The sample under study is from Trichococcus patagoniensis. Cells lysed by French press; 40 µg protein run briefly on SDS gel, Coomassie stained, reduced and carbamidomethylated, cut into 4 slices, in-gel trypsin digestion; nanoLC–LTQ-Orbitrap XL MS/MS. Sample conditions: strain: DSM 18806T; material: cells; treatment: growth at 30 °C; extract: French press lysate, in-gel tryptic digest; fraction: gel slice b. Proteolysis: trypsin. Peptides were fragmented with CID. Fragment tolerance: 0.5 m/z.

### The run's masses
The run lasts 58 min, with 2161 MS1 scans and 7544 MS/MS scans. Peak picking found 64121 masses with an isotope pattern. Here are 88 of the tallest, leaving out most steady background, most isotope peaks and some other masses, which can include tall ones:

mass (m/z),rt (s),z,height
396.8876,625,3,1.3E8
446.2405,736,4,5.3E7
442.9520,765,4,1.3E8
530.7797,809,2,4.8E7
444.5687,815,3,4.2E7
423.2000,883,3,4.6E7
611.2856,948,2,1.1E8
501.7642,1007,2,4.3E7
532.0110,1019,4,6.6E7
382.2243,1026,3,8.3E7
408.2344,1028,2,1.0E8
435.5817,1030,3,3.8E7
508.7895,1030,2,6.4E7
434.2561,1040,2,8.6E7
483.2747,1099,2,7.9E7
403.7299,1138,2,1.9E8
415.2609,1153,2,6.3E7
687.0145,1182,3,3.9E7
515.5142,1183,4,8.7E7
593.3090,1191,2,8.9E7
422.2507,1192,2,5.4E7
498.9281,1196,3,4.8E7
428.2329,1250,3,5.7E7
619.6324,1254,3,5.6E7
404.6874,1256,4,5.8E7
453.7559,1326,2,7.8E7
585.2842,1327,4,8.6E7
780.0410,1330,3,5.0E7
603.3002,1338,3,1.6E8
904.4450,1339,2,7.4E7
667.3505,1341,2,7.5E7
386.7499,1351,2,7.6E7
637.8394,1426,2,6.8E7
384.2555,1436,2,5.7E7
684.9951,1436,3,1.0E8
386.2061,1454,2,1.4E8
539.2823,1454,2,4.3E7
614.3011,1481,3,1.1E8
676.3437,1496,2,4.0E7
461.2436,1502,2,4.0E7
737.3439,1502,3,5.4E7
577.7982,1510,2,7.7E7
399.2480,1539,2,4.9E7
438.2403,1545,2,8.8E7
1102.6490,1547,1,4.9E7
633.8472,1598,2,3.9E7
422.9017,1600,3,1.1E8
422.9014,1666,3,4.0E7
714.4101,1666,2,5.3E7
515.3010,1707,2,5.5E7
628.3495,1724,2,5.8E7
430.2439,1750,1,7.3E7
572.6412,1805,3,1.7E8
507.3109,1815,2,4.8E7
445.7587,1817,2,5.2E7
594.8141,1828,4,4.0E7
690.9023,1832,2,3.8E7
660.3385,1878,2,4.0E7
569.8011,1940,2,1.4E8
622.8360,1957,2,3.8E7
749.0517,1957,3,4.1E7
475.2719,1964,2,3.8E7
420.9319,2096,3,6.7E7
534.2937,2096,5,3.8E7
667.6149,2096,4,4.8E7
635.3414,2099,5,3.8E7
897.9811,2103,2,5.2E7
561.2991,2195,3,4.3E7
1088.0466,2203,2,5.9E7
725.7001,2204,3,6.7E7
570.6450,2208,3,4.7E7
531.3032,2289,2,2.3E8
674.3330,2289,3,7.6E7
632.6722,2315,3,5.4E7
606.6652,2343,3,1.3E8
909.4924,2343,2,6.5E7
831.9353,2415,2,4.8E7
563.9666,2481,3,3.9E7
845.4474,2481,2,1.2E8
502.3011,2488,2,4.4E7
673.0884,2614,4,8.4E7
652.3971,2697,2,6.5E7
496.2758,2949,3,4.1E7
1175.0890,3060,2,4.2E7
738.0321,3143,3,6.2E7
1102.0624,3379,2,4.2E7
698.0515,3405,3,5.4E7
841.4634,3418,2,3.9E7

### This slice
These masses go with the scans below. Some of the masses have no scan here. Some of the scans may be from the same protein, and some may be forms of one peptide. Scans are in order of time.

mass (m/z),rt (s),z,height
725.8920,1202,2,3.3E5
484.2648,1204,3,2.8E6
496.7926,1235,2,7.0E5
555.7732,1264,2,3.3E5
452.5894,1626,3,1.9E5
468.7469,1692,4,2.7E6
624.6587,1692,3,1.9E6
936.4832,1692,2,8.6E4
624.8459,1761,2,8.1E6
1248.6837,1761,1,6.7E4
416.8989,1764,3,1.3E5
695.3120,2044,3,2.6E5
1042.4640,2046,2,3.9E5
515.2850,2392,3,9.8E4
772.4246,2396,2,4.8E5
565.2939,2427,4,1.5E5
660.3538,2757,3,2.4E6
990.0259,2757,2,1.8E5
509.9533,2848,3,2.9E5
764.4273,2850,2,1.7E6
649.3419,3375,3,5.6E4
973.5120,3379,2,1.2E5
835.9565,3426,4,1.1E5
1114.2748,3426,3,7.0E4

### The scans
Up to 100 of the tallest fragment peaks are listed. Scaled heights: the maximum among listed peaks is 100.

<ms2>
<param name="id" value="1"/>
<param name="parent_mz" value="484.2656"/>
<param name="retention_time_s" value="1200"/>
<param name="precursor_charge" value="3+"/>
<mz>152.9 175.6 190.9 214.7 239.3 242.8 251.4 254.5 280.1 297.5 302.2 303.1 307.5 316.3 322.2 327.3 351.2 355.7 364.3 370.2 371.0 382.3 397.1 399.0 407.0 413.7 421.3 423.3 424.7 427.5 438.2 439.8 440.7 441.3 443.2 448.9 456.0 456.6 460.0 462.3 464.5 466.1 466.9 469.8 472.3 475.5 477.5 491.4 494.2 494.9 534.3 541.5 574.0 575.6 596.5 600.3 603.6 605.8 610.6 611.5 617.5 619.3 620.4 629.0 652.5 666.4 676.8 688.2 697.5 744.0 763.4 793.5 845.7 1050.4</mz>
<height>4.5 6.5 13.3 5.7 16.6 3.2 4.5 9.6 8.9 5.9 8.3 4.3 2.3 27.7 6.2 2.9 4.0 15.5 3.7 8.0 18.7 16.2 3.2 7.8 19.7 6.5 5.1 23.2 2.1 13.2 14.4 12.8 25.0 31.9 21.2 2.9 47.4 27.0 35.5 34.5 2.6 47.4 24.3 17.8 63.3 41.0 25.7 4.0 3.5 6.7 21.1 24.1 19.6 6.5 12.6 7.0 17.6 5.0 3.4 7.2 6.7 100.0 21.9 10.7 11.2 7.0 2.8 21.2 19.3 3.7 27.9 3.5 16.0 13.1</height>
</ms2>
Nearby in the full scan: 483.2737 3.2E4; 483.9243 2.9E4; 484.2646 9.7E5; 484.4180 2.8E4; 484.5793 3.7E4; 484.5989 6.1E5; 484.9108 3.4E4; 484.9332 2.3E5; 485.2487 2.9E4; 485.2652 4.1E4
Likeliest peptide: TLSVAVYNHYKR
ID confidence: 0.99
From: ATP-dependent Clp protease ATP-binding subunit ClpX (clpX, A0A2T5ILN0)
Fragment ions:
b(3) 302.2
b(8)²⁺ 424.7
y(6)²⁺ 440.7
y(3) 466.1
b(5) 472.3
y(10)²⁺ 619.3
y(8) 1050.4

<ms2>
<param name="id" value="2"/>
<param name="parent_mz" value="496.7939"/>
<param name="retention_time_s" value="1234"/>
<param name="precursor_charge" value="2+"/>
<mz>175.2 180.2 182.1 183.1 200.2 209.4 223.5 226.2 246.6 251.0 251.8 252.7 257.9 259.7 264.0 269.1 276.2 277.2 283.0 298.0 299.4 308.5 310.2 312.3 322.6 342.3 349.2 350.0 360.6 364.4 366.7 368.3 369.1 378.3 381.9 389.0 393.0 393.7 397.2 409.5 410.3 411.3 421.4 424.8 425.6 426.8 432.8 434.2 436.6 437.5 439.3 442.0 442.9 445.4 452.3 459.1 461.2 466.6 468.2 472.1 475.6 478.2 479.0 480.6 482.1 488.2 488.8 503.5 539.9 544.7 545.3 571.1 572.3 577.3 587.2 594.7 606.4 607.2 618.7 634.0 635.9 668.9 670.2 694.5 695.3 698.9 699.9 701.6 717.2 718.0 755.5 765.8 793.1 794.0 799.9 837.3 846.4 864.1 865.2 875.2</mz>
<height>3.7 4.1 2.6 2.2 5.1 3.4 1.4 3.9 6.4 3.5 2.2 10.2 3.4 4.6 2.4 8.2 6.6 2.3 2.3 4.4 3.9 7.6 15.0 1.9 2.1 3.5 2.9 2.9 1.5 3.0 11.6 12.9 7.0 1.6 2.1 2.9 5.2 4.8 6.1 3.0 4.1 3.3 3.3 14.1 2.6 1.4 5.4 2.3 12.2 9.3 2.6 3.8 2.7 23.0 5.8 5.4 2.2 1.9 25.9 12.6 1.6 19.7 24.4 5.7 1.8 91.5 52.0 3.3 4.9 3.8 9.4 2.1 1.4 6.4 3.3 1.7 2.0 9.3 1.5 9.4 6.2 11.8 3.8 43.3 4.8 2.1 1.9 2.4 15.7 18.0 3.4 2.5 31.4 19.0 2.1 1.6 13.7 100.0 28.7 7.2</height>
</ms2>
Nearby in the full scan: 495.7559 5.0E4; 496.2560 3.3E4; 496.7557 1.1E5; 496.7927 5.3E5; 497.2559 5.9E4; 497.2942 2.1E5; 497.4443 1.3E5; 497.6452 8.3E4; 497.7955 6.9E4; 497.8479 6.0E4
Likeliest peptide: KAVSAFLEK
ID confidence: 0.99
From: Aminotransferase (C8U37_11723, A0A2T5IF34)
Fragment ions:
b(2)-H2O 182.1
y(3) 389.0
b(6)-NH3 587.2
y(5) 607.2
y(6) 694.5
y(6) 13C 695.3
b(7) 717.2
y(7) 793.1
y(7) 13C 794.0
b(8) 846.4
y(8) 864.1
y(8) 13C 865.2

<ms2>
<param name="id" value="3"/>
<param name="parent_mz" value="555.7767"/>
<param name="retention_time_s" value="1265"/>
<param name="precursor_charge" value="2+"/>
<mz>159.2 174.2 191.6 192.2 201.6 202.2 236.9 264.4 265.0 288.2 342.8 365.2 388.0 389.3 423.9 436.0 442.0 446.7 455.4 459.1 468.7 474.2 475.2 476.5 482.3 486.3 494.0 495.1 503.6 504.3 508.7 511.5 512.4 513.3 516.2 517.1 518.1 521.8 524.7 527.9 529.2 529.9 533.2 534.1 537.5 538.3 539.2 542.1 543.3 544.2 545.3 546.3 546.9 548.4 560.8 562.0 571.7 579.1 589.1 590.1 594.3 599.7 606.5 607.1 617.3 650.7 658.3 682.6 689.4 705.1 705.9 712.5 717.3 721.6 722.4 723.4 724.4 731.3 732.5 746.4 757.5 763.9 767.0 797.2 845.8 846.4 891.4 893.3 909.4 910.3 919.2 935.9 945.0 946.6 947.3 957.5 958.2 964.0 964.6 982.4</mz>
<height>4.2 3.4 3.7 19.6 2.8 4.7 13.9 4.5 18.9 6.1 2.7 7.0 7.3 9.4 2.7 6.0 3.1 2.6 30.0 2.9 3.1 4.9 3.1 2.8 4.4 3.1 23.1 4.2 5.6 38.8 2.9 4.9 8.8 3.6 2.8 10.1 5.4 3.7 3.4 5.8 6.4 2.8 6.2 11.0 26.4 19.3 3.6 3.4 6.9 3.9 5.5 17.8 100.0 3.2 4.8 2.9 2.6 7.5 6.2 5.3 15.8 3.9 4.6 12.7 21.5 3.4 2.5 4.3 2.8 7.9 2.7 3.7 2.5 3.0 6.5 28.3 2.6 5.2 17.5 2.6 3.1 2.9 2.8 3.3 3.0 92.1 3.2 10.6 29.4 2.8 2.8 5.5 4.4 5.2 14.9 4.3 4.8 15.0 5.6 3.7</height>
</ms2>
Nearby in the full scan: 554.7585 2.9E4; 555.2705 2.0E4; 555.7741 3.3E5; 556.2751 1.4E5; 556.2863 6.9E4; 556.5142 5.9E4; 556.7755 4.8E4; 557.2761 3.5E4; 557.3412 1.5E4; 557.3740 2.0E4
Likeliest peptide: YTNDIDTLR
ID confidence: 0.99
From: ATP-binding cassette subfamily B protein (C8U37_103190, A0A2T5IPP5)
Fragment ions:
a(2) 236.9
b(2) 265.0
y(2) 288.2
y(3) 389.3
b(4) 494.0
b(4) 13C 495.1
y(4) 504.3
prec-H2O²⁺ 546.9
b(5)-H2O 589.1
b(5) 607.1
y(5) 617.3
y(6) 732.5
y(7) 846.4
y(8) 947.3

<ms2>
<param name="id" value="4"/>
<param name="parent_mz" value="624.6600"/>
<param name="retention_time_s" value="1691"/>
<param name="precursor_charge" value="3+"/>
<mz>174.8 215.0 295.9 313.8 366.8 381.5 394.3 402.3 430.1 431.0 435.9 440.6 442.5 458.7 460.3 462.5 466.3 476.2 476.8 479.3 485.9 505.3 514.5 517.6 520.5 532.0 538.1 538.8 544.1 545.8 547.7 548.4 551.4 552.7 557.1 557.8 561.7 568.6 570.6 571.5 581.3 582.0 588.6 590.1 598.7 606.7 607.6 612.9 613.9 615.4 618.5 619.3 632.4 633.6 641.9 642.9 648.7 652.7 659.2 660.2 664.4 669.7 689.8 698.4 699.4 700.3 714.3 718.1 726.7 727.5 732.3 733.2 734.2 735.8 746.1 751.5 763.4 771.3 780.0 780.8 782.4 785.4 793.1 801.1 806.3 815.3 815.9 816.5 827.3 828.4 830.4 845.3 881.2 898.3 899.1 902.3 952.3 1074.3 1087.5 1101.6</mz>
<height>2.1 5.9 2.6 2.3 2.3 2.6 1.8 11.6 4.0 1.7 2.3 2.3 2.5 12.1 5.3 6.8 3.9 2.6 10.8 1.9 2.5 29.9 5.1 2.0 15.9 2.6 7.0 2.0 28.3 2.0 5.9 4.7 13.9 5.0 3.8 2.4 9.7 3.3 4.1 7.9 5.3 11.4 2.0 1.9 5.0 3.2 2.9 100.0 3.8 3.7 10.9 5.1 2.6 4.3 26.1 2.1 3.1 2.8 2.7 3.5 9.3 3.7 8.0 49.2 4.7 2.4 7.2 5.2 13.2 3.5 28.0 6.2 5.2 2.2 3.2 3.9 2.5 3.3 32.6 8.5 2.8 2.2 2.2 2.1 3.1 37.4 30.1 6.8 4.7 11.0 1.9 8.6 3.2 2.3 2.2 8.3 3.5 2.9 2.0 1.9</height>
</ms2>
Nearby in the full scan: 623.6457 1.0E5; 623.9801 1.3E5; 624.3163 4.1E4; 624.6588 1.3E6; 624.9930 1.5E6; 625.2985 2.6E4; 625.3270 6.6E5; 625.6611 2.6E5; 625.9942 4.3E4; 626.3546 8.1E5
Likeliest peptide: ELAYLKDHGINTDNLR
ID confidence: 0.99
From: Adenylosuccinate synthetase (purA, A0A2T5IIK4)
Fragment ions:
a(2) 215.0
y(3) 402.3
b(8)-H2O²⁺ 476.8
b(9)-H2O²⁺ 505.3
y(9)²⁺ or y(13)³⁺ 520.5
y(14)³⁺ 544.1
b(10)-H2O²⁺ 561.7
y(11)²⁺ 641.9
y(12)²⁺ 698.4
b(13)-H2O²⁺ 726.7
y(6) 732.3
y(6) 13C 733.2
y(13)²⁺ 780.0
y(14)²⁺ 815.3
y(7)-NH3 828.4
y(7) 845.3
y(8) 902.3

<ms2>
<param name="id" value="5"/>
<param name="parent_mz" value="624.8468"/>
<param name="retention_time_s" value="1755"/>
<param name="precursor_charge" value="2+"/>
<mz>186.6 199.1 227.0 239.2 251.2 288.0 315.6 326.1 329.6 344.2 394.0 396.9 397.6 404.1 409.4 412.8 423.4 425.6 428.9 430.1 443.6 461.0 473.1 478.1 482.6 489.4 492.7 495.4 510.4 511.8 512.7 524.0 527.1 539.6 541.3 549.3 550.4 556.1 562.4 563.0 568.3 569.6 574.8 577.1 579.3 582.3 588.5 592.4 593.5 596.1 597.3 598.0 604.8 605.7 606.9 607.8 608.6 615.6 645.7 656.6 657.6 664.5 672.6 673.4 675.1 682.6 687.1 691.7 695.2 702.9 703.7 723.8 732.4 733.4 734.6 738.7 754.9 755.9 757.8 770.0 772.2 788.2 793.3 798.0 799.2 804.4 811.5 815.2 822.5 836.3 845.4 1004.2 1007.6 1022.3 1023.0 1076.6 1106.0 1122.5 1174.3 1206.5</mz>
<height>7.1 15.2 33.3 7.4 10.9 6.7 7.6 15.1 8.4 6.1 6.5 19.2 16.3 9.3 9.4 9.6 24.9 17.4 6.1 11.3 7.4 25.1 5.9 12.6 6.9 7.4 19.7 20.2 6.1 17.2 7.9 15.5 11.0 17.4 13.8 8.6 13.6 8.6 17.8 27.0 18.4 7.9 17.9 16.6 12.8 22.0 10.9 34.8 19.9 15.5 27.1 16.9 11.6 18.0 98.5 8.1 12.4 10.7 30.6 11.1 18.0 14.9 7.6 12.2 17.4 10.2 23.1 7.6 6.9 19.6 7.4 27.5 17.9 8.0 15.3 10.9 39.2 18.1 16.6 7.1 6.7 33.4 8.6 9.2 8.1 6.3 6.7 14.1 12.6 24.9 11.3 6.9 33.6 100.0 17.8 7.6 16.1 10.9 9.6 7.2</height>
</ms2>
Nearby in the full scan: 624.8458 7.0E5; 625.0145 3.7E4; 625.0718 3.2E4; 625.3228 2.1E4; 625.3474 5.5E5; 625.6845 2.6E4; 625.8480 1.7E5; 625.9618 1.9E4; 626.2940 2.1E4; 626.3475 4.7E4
Likeliest peptide: ILGEYVIGQEK
ID confidence: 0.99
From: ATP-dependent Clp protease ATP-binding subunit ClpX (clpX, A0A2T5ILN0)
Fragment ions:
a(2) 199.1
b(2) 227.0
y(3) 404.1
y(4) 461.0
y(9)²⁺ 511.8
y(5)-H2O 556.1
y(10)²⁺ 568.3
prec-H2O²⁺ 615.6
y(6) 673.4
b(6) 675.1
b(7) 788.2
y(7) 836.3
b(8) 845.4
y(9)-H2O 1004.2
y(9) 1022.3

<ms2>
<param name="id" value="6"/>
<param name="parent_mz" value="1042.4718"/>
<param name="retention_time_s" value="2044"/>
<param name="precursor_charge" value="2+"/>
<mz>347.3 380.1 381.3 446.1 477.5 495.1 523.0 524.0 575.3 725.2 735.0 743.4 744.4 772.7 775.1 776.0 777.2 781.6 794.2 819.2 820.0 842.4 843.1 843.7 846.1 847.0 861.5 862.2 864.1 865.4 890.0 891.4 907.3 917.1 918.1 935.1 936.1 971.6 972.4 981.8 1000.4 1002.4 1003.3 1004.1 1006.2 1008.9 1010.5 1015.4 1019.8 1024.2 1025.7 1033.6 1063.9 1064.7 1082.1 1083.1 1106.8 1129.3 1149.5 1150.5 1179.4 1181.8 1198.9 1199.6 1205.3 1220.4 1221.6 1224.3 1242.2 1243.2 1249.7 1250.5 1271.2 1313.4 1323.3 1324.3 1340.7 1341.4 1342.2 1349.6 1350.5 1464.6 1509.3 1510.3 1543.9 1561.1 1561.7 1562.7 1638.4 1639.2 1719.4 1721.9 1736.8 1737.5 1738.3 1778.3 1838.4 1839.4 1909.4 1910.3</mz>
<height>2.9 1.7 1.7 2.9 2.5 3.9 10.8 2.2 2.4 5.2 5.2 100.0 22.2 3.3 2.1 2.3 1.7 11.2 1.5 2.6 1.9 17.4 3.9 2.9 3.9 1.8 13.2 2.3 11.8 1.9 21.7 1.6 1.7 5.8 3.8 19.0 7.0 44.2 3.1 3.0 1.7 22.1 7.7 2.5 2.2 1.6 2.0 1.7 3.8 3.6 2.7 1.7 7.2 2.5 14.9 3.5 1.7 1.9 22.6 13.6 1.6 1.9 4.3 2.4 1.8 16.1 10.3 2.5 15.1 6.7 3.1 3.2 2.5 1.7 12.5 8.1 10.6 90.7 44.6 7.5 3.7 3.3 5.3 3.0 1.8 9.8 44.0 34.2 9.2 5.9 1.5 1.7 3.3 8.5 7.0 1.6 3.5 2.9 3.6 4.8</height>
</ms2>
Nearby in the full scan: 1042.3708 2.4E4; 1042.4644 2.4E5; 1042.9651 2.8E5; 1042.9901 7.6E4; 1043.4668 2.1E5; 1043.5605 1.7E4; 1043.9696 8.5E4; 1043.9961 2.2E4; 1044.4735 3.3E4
Likeliest peptide: AAYGC[Carbamidomethyl]PDEAFC[Carbamidomethyl]VPAEVTAR
ID confidence: 0.99
From: Transketolase (C8U37_12017, A0A2T5ID67)
Fragment ions:
y(4) 446.1
a(5) 495.1
b(5) 523.0
b(5) 13C 524.0
y(7)-H2O 725.2
b(7) 735.0
y(7) 743.4
y(7) 13C 744.4
y(14)²⁺ 781.6
y(8) 842.4
b(8)-H2O 846.1
b(8)-H2O 13C 847.0
y(15)²⁺ 861.5
b(8) 864.1
y(16)²⁺ 890.0
b(9)-H2O 917.1
b(9)-H2O 13C 918.1
b(9) 935.1
b(9) 13C 936.1
y(17)²⁺ 971.6
y(9) 1002.4
y(9) 13C 1003.3
b(10) 1082.1
b(10) 13C 1083.1
y(10) 1149.5
y(10) 13C 1150.5
y(11) 1220.4
y(11) 13C 1221.6
b(11)-H2O 1224.3
b(11) 1242.2
b(11) 13C 1243.2
b(12)-H2O 1323.3
b(12)-H2O 13C 1324.3
b(12) 1341.4
b(12) 13C 1342.2
y(12) 1349.6
y(12) 13C 1350.5
y(13) 1464.6
b(14) 1509.3
b(14) 13C 1510.3
y(14) 1561.7
y(14) 13C 1562.7
b(15) 1638.4
b(15) 13C 1639.2
b(16) 1737.5
b(16) 13C 1738.3
b(17) 1838.4
b(17) 13C 1839.4
b(18) 1909.4
b(18) 13C 1910.3

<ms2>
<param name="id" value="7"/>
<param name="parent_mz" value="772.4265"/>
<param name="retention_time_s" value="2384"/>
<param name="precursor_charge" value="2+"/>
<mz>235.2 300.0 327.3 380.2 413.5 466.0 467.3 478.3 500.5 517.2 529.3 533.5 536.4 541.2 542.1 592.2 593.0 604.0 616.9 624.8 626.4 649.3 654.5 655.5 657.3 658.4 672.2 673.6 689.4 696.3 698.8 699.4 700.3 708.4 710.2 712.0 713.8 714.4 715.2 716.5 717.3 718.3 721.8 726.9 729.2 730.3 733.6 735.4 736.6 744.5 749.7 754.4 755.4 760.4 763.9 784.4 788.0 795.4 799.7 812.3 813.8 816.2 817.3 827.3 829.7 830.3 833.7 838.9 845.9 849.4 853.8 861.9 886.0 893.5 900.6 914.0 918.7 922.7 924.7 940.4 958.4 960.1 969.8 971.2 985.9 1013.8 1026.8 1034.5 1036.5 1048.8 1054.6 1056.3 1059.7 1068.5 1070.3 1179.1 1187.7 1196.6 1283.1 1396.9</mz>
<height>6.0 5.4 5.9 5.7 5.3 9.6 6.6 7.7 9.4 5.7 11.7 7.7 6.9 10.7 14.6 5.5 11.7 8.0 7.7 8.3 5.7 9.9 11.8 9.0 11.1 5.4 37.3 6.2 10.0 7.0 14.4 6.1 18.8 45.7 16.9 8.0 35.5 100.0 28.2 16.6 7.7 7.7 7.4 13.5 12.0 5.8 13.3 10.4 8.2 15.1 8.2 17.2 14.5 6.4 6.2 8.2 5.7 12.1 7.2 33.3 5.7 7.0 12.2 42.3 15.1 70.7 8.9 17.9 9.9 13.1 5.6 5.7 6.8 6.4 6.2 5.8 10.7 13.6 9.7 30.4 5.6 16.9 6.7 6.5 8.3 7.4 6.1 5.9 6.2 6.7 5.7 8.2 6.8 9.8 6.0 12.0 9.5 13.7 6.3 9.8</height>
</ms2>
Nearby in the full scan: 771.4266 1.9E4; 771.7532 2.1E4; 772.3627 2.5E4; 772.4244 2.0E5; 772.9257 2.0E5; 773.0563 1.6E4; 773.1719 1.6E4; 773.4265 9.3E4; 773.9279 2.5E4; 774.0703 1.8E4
Likeliest peptide: SIM[Oxidation]QQIIPEDLLK
ID confidence: 0.99
From: ATP-dependent Clp protease ATP-binding subunit ClpX (clpX, A0A2T5ILN0)
Fragment ions:
b(5) 604.0
y(11)²⁺ 672.2
y(6)-H2O 696.3
b(6)-NH3 700.3
y(6) 714.4
b(7)-H2O 812.3
y(7) 827.3
b(7) 830.3
y(8) 940.4
b(9) 1056.3
y(9) 1068.5
y(10) 1196.6

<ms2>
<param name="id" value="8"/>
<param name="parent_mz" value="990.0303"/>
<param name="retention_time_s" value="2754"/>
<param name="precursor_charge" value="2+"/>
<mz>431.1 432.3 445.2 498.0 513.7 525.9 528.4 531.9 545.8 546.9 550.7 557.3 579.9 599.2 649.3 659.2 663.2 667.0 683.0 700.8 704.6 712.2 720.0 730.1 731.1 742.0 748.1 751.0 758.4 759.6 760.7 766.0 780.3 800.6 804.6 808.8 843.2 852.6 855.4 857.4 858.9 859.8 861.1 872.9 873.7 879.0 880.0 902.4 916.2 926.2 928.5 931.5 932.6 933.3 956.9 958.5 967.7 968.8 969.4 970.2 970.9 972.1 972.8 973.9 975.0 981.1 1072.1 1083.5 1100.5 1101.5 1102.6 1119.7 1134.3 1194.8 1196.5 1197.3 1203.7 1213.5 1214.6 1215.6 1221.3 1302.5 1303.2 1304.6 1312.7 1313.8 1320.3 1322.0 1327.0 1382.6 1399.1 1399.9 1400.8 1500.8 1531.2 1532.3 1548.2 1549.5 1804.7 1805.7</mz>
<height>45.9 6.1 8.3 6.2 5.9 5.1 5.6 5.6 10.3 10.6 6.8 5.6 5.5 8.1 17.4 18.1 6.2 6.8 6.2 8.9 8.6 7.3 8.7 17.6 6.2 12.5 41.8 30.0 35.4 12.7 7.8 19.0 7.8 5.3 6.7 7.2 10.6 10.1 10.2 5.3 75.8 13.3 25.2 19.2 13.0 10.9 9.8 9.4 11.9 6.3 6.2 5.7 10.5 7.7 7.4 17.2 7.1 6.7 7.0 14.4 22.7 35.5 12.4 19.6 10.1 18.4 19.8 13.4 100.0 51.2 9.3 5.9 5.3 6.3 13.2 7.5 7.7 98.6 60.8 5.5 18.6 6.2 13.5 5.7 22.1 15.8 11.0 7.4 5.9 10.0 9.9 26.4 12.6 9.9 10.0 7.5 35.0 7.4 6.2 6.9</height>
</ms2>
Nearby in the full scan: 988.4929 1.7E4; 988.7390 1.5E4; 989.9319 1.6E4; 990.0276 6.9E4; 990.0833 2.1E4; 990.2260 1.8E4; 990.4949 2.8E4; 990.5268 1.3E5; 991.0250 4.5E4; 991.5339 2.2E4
Likeliest peptide: YVTDTSVILNDVLDAGKR
ID confidence: 0.99
From: Adenylosuccinate synthetase (purA, A0A2T5IIK4)
Fragment ions:
y(4) 431.1
y(4) 13C 432.3
y(10)²⁺ 550.7
b(6)-H2O 649.3
y(6) 659.2
b(6) 667.0
b(7)-H2O 748.1
y(14)²⁺ 751.0
y(7) 758.4
y(7) 13C 759.6
b(7) 766.0
y(8)-H2O 855.4
y(16)²⁺ 858.9
b(8)-H2O 861.1
y(9)-H2O 969.4
prec-H2O²⁺ 981.1
y(10)-NH3 1083.5
y(10) 1100.5
y(10) 13C 1101.5
y(11)-NH3 1196.5
y(11) 1213.5
y(11) 13C 1214.6
b(12)-H2O 1302.5
y(12) 1312.7
y(12) 13C 1313.8
y(13)-NH3 1382.6
y(14) 1500.8
b(17) 1804.7
b(17) 13C 1805.7

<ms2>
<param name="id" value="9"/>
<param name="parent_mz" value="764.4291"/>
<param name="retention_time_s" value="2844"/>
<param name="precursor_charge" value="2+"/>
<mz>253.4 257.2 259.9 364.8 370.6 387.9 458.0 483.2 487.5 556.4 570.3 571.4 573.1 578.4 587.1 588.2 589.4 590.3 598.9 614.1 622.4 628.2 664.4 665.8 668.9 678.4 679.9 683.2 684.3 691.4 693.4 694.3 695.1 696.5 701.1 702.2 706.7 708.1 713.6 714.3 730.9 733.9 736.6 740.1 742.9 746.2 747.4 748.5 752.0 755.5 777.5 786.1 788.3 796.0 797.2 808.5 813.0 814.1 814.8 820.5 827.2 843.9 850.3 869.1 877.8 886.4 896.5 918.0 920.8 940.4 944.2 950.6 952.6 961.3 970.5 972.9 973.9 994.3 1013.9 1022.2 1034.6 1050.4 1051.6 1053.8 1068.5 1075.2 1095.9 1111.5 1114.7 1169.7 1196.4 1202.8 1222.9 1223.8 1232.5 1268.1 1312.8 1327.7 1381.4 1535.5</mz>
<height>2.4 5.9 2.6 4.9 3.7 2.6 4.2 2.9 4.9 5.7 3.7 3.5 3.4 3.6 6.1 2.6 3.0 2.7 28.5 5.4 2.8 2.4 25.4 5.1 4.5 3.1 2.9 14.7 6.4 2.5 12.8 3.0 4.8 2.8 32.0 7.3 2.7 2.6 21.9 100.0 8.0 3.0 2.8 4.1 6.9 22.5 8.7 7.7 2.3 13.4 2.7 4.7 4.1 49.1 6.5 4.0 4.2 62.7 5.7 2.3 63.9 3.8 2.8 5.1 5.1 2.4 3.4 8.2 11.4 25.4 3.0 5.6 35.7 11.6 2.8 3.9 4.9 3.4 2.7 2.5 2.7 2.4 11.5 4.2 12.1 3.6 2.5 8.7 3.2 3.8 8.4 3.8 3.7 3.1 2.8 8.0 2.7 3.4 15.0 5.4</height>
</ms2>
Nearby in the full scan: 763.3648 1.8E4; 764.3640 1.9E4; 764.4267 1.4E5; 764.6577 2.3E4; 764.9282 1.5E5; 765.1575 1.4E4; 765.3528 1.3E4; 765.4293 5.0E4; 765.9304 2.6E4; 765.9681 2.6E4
Against scan 7, the neutral mass is about 15.99 Da lighter. The peaks in common include scan 7's y(6), y(7), y(8), y(9) and y(10). Shifted by that mass, divided by the ion's charge: that scan's b(7) to 814.1, y(11)²⁺ to 664.4.
Likeliest peptide: SIMQQIIPEDLLK
ID confidence: 0.99
From: ATP-dependent Clp protease ATP-binding subunit ClpX (clpX, A0A2T5ILN0)
Fragment ions:
y(2) 259.9
y(10)²⁺ 598.9
y(11)²⁺ 664.4
b(6)-H2O 683.2
b(6)-H2O 13C 684.3
b(6) 701.1
b(6) 13C 702.2
y(6) 714.3
prec-H2O²⁺ 755.5
b(7) 814.1
y(7) 827.2
y(8) 940.4
y(9)-H2O 1050.4
y(9) 1068.5
y(10) 1196.4
b(12) 1381.4

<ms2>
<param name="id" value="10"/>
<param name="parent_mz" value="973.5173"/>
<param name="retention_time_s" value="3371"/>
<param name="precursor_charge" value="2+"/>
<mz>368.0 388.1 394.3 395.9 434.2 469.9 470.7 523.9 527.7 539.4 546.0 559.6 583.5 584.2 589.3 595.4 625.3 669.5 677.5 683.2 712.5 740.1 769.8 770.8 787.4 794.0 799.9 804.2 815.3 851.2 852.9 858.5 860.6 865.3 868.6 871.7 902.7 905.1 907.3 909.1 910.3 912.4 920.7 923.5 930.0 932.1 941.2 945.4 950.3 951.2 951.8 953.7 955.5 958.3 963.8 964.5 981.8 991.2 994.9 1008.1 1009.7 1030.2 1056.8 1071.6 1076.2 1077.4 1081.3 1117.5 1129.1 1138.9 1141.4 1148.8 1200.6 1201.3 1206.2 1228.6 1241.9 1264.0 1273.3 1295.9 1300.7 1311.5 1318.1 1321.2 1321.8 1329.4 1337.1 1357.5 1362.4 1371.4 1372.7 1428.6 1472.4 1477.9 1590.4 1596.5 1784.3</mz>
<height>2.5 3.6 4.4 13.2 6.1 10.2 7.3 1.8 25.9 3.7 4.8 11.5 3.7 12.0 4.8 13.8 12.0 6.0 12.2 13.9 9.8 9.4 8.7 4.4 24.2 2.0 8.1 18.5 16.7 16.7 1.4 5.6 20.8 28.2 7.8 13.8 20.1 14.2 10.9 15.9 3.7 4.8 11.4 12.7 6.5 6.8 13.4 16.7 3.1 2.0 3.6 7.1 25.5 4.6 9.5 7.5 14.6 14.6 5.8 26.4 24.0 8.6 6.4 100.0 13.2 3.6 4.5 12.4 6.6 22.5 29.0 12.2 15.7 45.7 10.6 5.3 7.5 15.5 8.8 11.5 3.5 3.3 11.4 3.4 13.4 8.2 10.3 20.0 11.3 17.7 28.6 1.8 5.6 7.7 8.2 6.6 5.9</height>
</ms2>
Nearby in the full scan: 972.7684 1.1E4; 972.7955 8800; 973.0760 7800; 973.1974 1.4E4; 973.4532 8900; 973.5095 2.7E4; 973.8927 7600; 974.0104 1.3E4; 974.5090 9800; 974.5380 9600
Likeliest peptide: LLELDGVELVFEDDALR
ID confidence: 0.90
From: ATP-dependent Clp protease ATP-binding subunit ClpX (clpX, A0A2T5ILN0)
Fragment ions:
y(9)²⁺ 539.4
b(5) 584.2
y(5) 589.3
a(7) 712.5
y(15)²⁺ 860.6
y(7) 865.3
b(11) 1228.6
y(13) 1477.9

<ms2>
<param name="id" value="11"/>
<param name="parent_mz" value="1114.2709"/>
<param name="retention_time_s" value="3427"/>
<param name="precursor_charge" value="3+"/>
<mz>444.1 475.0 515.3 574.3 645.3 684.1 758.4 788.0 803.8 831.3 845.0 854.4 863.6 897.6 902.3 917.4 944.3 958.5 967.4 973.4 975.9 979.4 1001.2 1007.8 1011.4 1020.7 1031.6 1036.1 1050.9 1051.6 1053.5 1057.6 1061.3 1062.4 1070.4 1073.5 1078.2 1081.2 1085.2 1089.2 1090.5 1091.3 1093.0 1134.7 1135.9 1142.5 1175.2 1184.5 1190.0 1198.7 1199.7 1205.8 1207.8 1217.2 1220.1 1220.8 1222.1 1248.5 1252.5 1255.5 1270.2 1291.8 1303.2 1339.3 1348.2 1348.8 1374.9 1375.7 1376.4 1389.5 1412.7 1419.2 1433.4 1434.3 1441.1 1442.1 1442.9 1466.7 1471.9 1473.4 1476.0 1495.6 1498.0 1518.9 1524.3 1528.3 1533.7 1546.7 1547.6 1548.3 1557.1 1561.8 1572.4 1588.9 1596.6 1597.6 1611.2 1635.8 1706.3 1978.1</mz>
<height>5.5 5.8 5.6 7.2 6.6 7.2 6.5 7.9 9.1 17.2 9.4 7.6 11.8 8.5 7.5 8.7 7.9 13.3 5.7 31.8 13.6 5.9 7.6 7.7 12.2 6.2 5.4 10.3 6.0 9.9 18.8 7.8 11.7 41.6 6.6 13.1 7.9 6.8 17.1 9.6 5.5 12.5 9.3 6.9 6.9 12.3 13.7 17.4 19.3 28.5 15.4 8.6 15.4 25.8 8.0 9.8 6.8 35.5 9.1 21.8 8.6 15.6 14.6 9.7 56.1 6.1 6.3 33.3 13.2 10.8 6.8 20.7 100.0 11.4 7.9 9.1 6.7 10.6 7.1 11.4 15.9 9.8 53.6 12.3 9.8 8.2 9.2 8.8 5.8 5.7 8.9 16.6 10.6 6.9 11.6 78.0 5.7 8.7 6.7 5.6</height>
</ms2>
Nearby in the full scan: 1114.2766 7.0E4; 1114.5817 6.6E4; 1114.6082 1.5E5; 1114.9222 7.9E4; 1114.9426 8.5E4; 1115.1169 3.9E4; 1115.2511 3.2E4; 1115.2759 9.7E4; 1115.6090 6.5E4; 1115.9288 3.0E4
Likeliest peptide: KGAYVLSPQQGETPVGILIATGSEVSLAVEAQK
ID confidence: 0.90
From: Transketolase (C8U37_12017, A0A2T5ID67)
Fragment ions:
y(5) 574.3
y(6) 645.3
y(7) 758.4
b(17)²⁺ 863.6
b(21)²⁺ 1062.4
y(10) 1073.5
b(22)²⁺ 1091.3
b(23)²⁺ 1134.7
b(25)²⁺ 1248.5
b(27)²⁺ 1348.8
b(28)-H2O²⁺ or b(28)-NH3²⁺ 1375.7
y(14) 1389.5
b(29)²⁺ 1433.4
b(30)²⁺ 1498.0
b(31)²⁺ or y(30)-H2O²⁺ 1533.7
b(32)-H2O²⁺ 1588.9
b(32)²⁺ 1597.6

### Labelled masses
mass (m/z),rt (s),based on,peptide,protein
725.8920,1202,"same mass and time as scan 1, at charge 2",TLSVAVYNHYKR,clpX
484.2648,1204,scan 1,TLSVAVYNHYKR,clpX
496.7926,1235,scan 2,KAVSAFLEK,Aminotransferase (A0A2T5IF34)
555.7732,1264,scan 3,YTNDIDTLR,ATP-binding cassette subfamily B protein (A0A2T5IPP5)
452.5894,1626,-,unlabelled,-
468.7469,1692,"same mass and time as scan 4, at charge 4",ELAYLKDHGINTDNLR,purA
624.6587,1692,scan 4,ELAYLKDHGINTDNLR,purA
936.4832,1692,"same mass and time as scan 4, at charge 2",ELAYLKDHGINTDNLR,purA
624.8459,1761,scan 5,ILGEYVIGQEK,clpX
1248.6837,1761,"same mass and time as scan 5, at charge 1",ILGEYVIGQEK,clpX
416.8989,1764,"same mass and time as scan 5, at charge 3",ILGEYVIGQEK,clpX
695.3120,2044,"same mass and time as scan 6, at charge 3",AAYGC[Carbamidomethyl]PDEAFC[Carbamidomethyl]VPAEVTAR,Transketolase (A0A2T5ID67)
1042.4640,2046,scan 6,AAYGC[Carbamidomethyl]PDEAFC[Carbamidomethyl]VPAEVTAR,Transketolase (A0A2T5ID67)
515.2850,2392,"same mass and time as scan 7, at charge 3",SIM[Oxidation]QQIIPEDLLK,clpX
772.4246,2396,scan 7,SIM[Oxidation]QQIIPEDLLK,clpX
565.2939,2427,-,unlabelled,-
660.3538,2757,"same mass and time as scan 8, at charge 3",YVTDTSVILNDVLDAGKR,purA
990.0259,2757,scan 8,YVTDTSVILNDVLDAGKR,purA
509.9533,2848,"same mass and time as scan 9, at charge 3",SIMQQIIPEDLLK,clpX
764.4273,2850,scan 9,SIMQQIIPEDLLK,clpX
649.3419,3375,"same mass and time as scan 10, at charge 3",LLELDGVELVFEDDALR,clpX
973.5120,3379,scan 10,LLELDGVELVFEDDALR,clpX
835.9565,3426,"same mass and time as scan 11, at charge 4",KGAYVLSPQQGETPVGILIATGSEVSLAVEAQK,Transketolase (A0A2T5ID67)
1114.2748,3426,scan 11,KGAYVLSPQQGETPVGILIATGSEVSLAVEAQK,Transketolase (A0A2T5ID67)

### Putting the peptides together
- Scans 1, 5, 7, 9 and 10: 4 peptides of ATP-dependent Clp protease ATP-binding subunit ClpX (clpX, A0A2T5ILN0). These scans cover residues 69-79, 83-94, 280-292 and 335-351 of its 415 residues.
- Scans 4 and 8: 2 peptides of Adenylosuccinate synthetase (purA, A0A2T5IIK4). These scans cover residues 82-97 and 199-216 of its 287 residues.
- Scans 6 and 11: 2 peptides of Transketolase (C8U37_12017, A0A2T5ID67). These scans cover residues 276-294 and 539-571 of its 667 residues.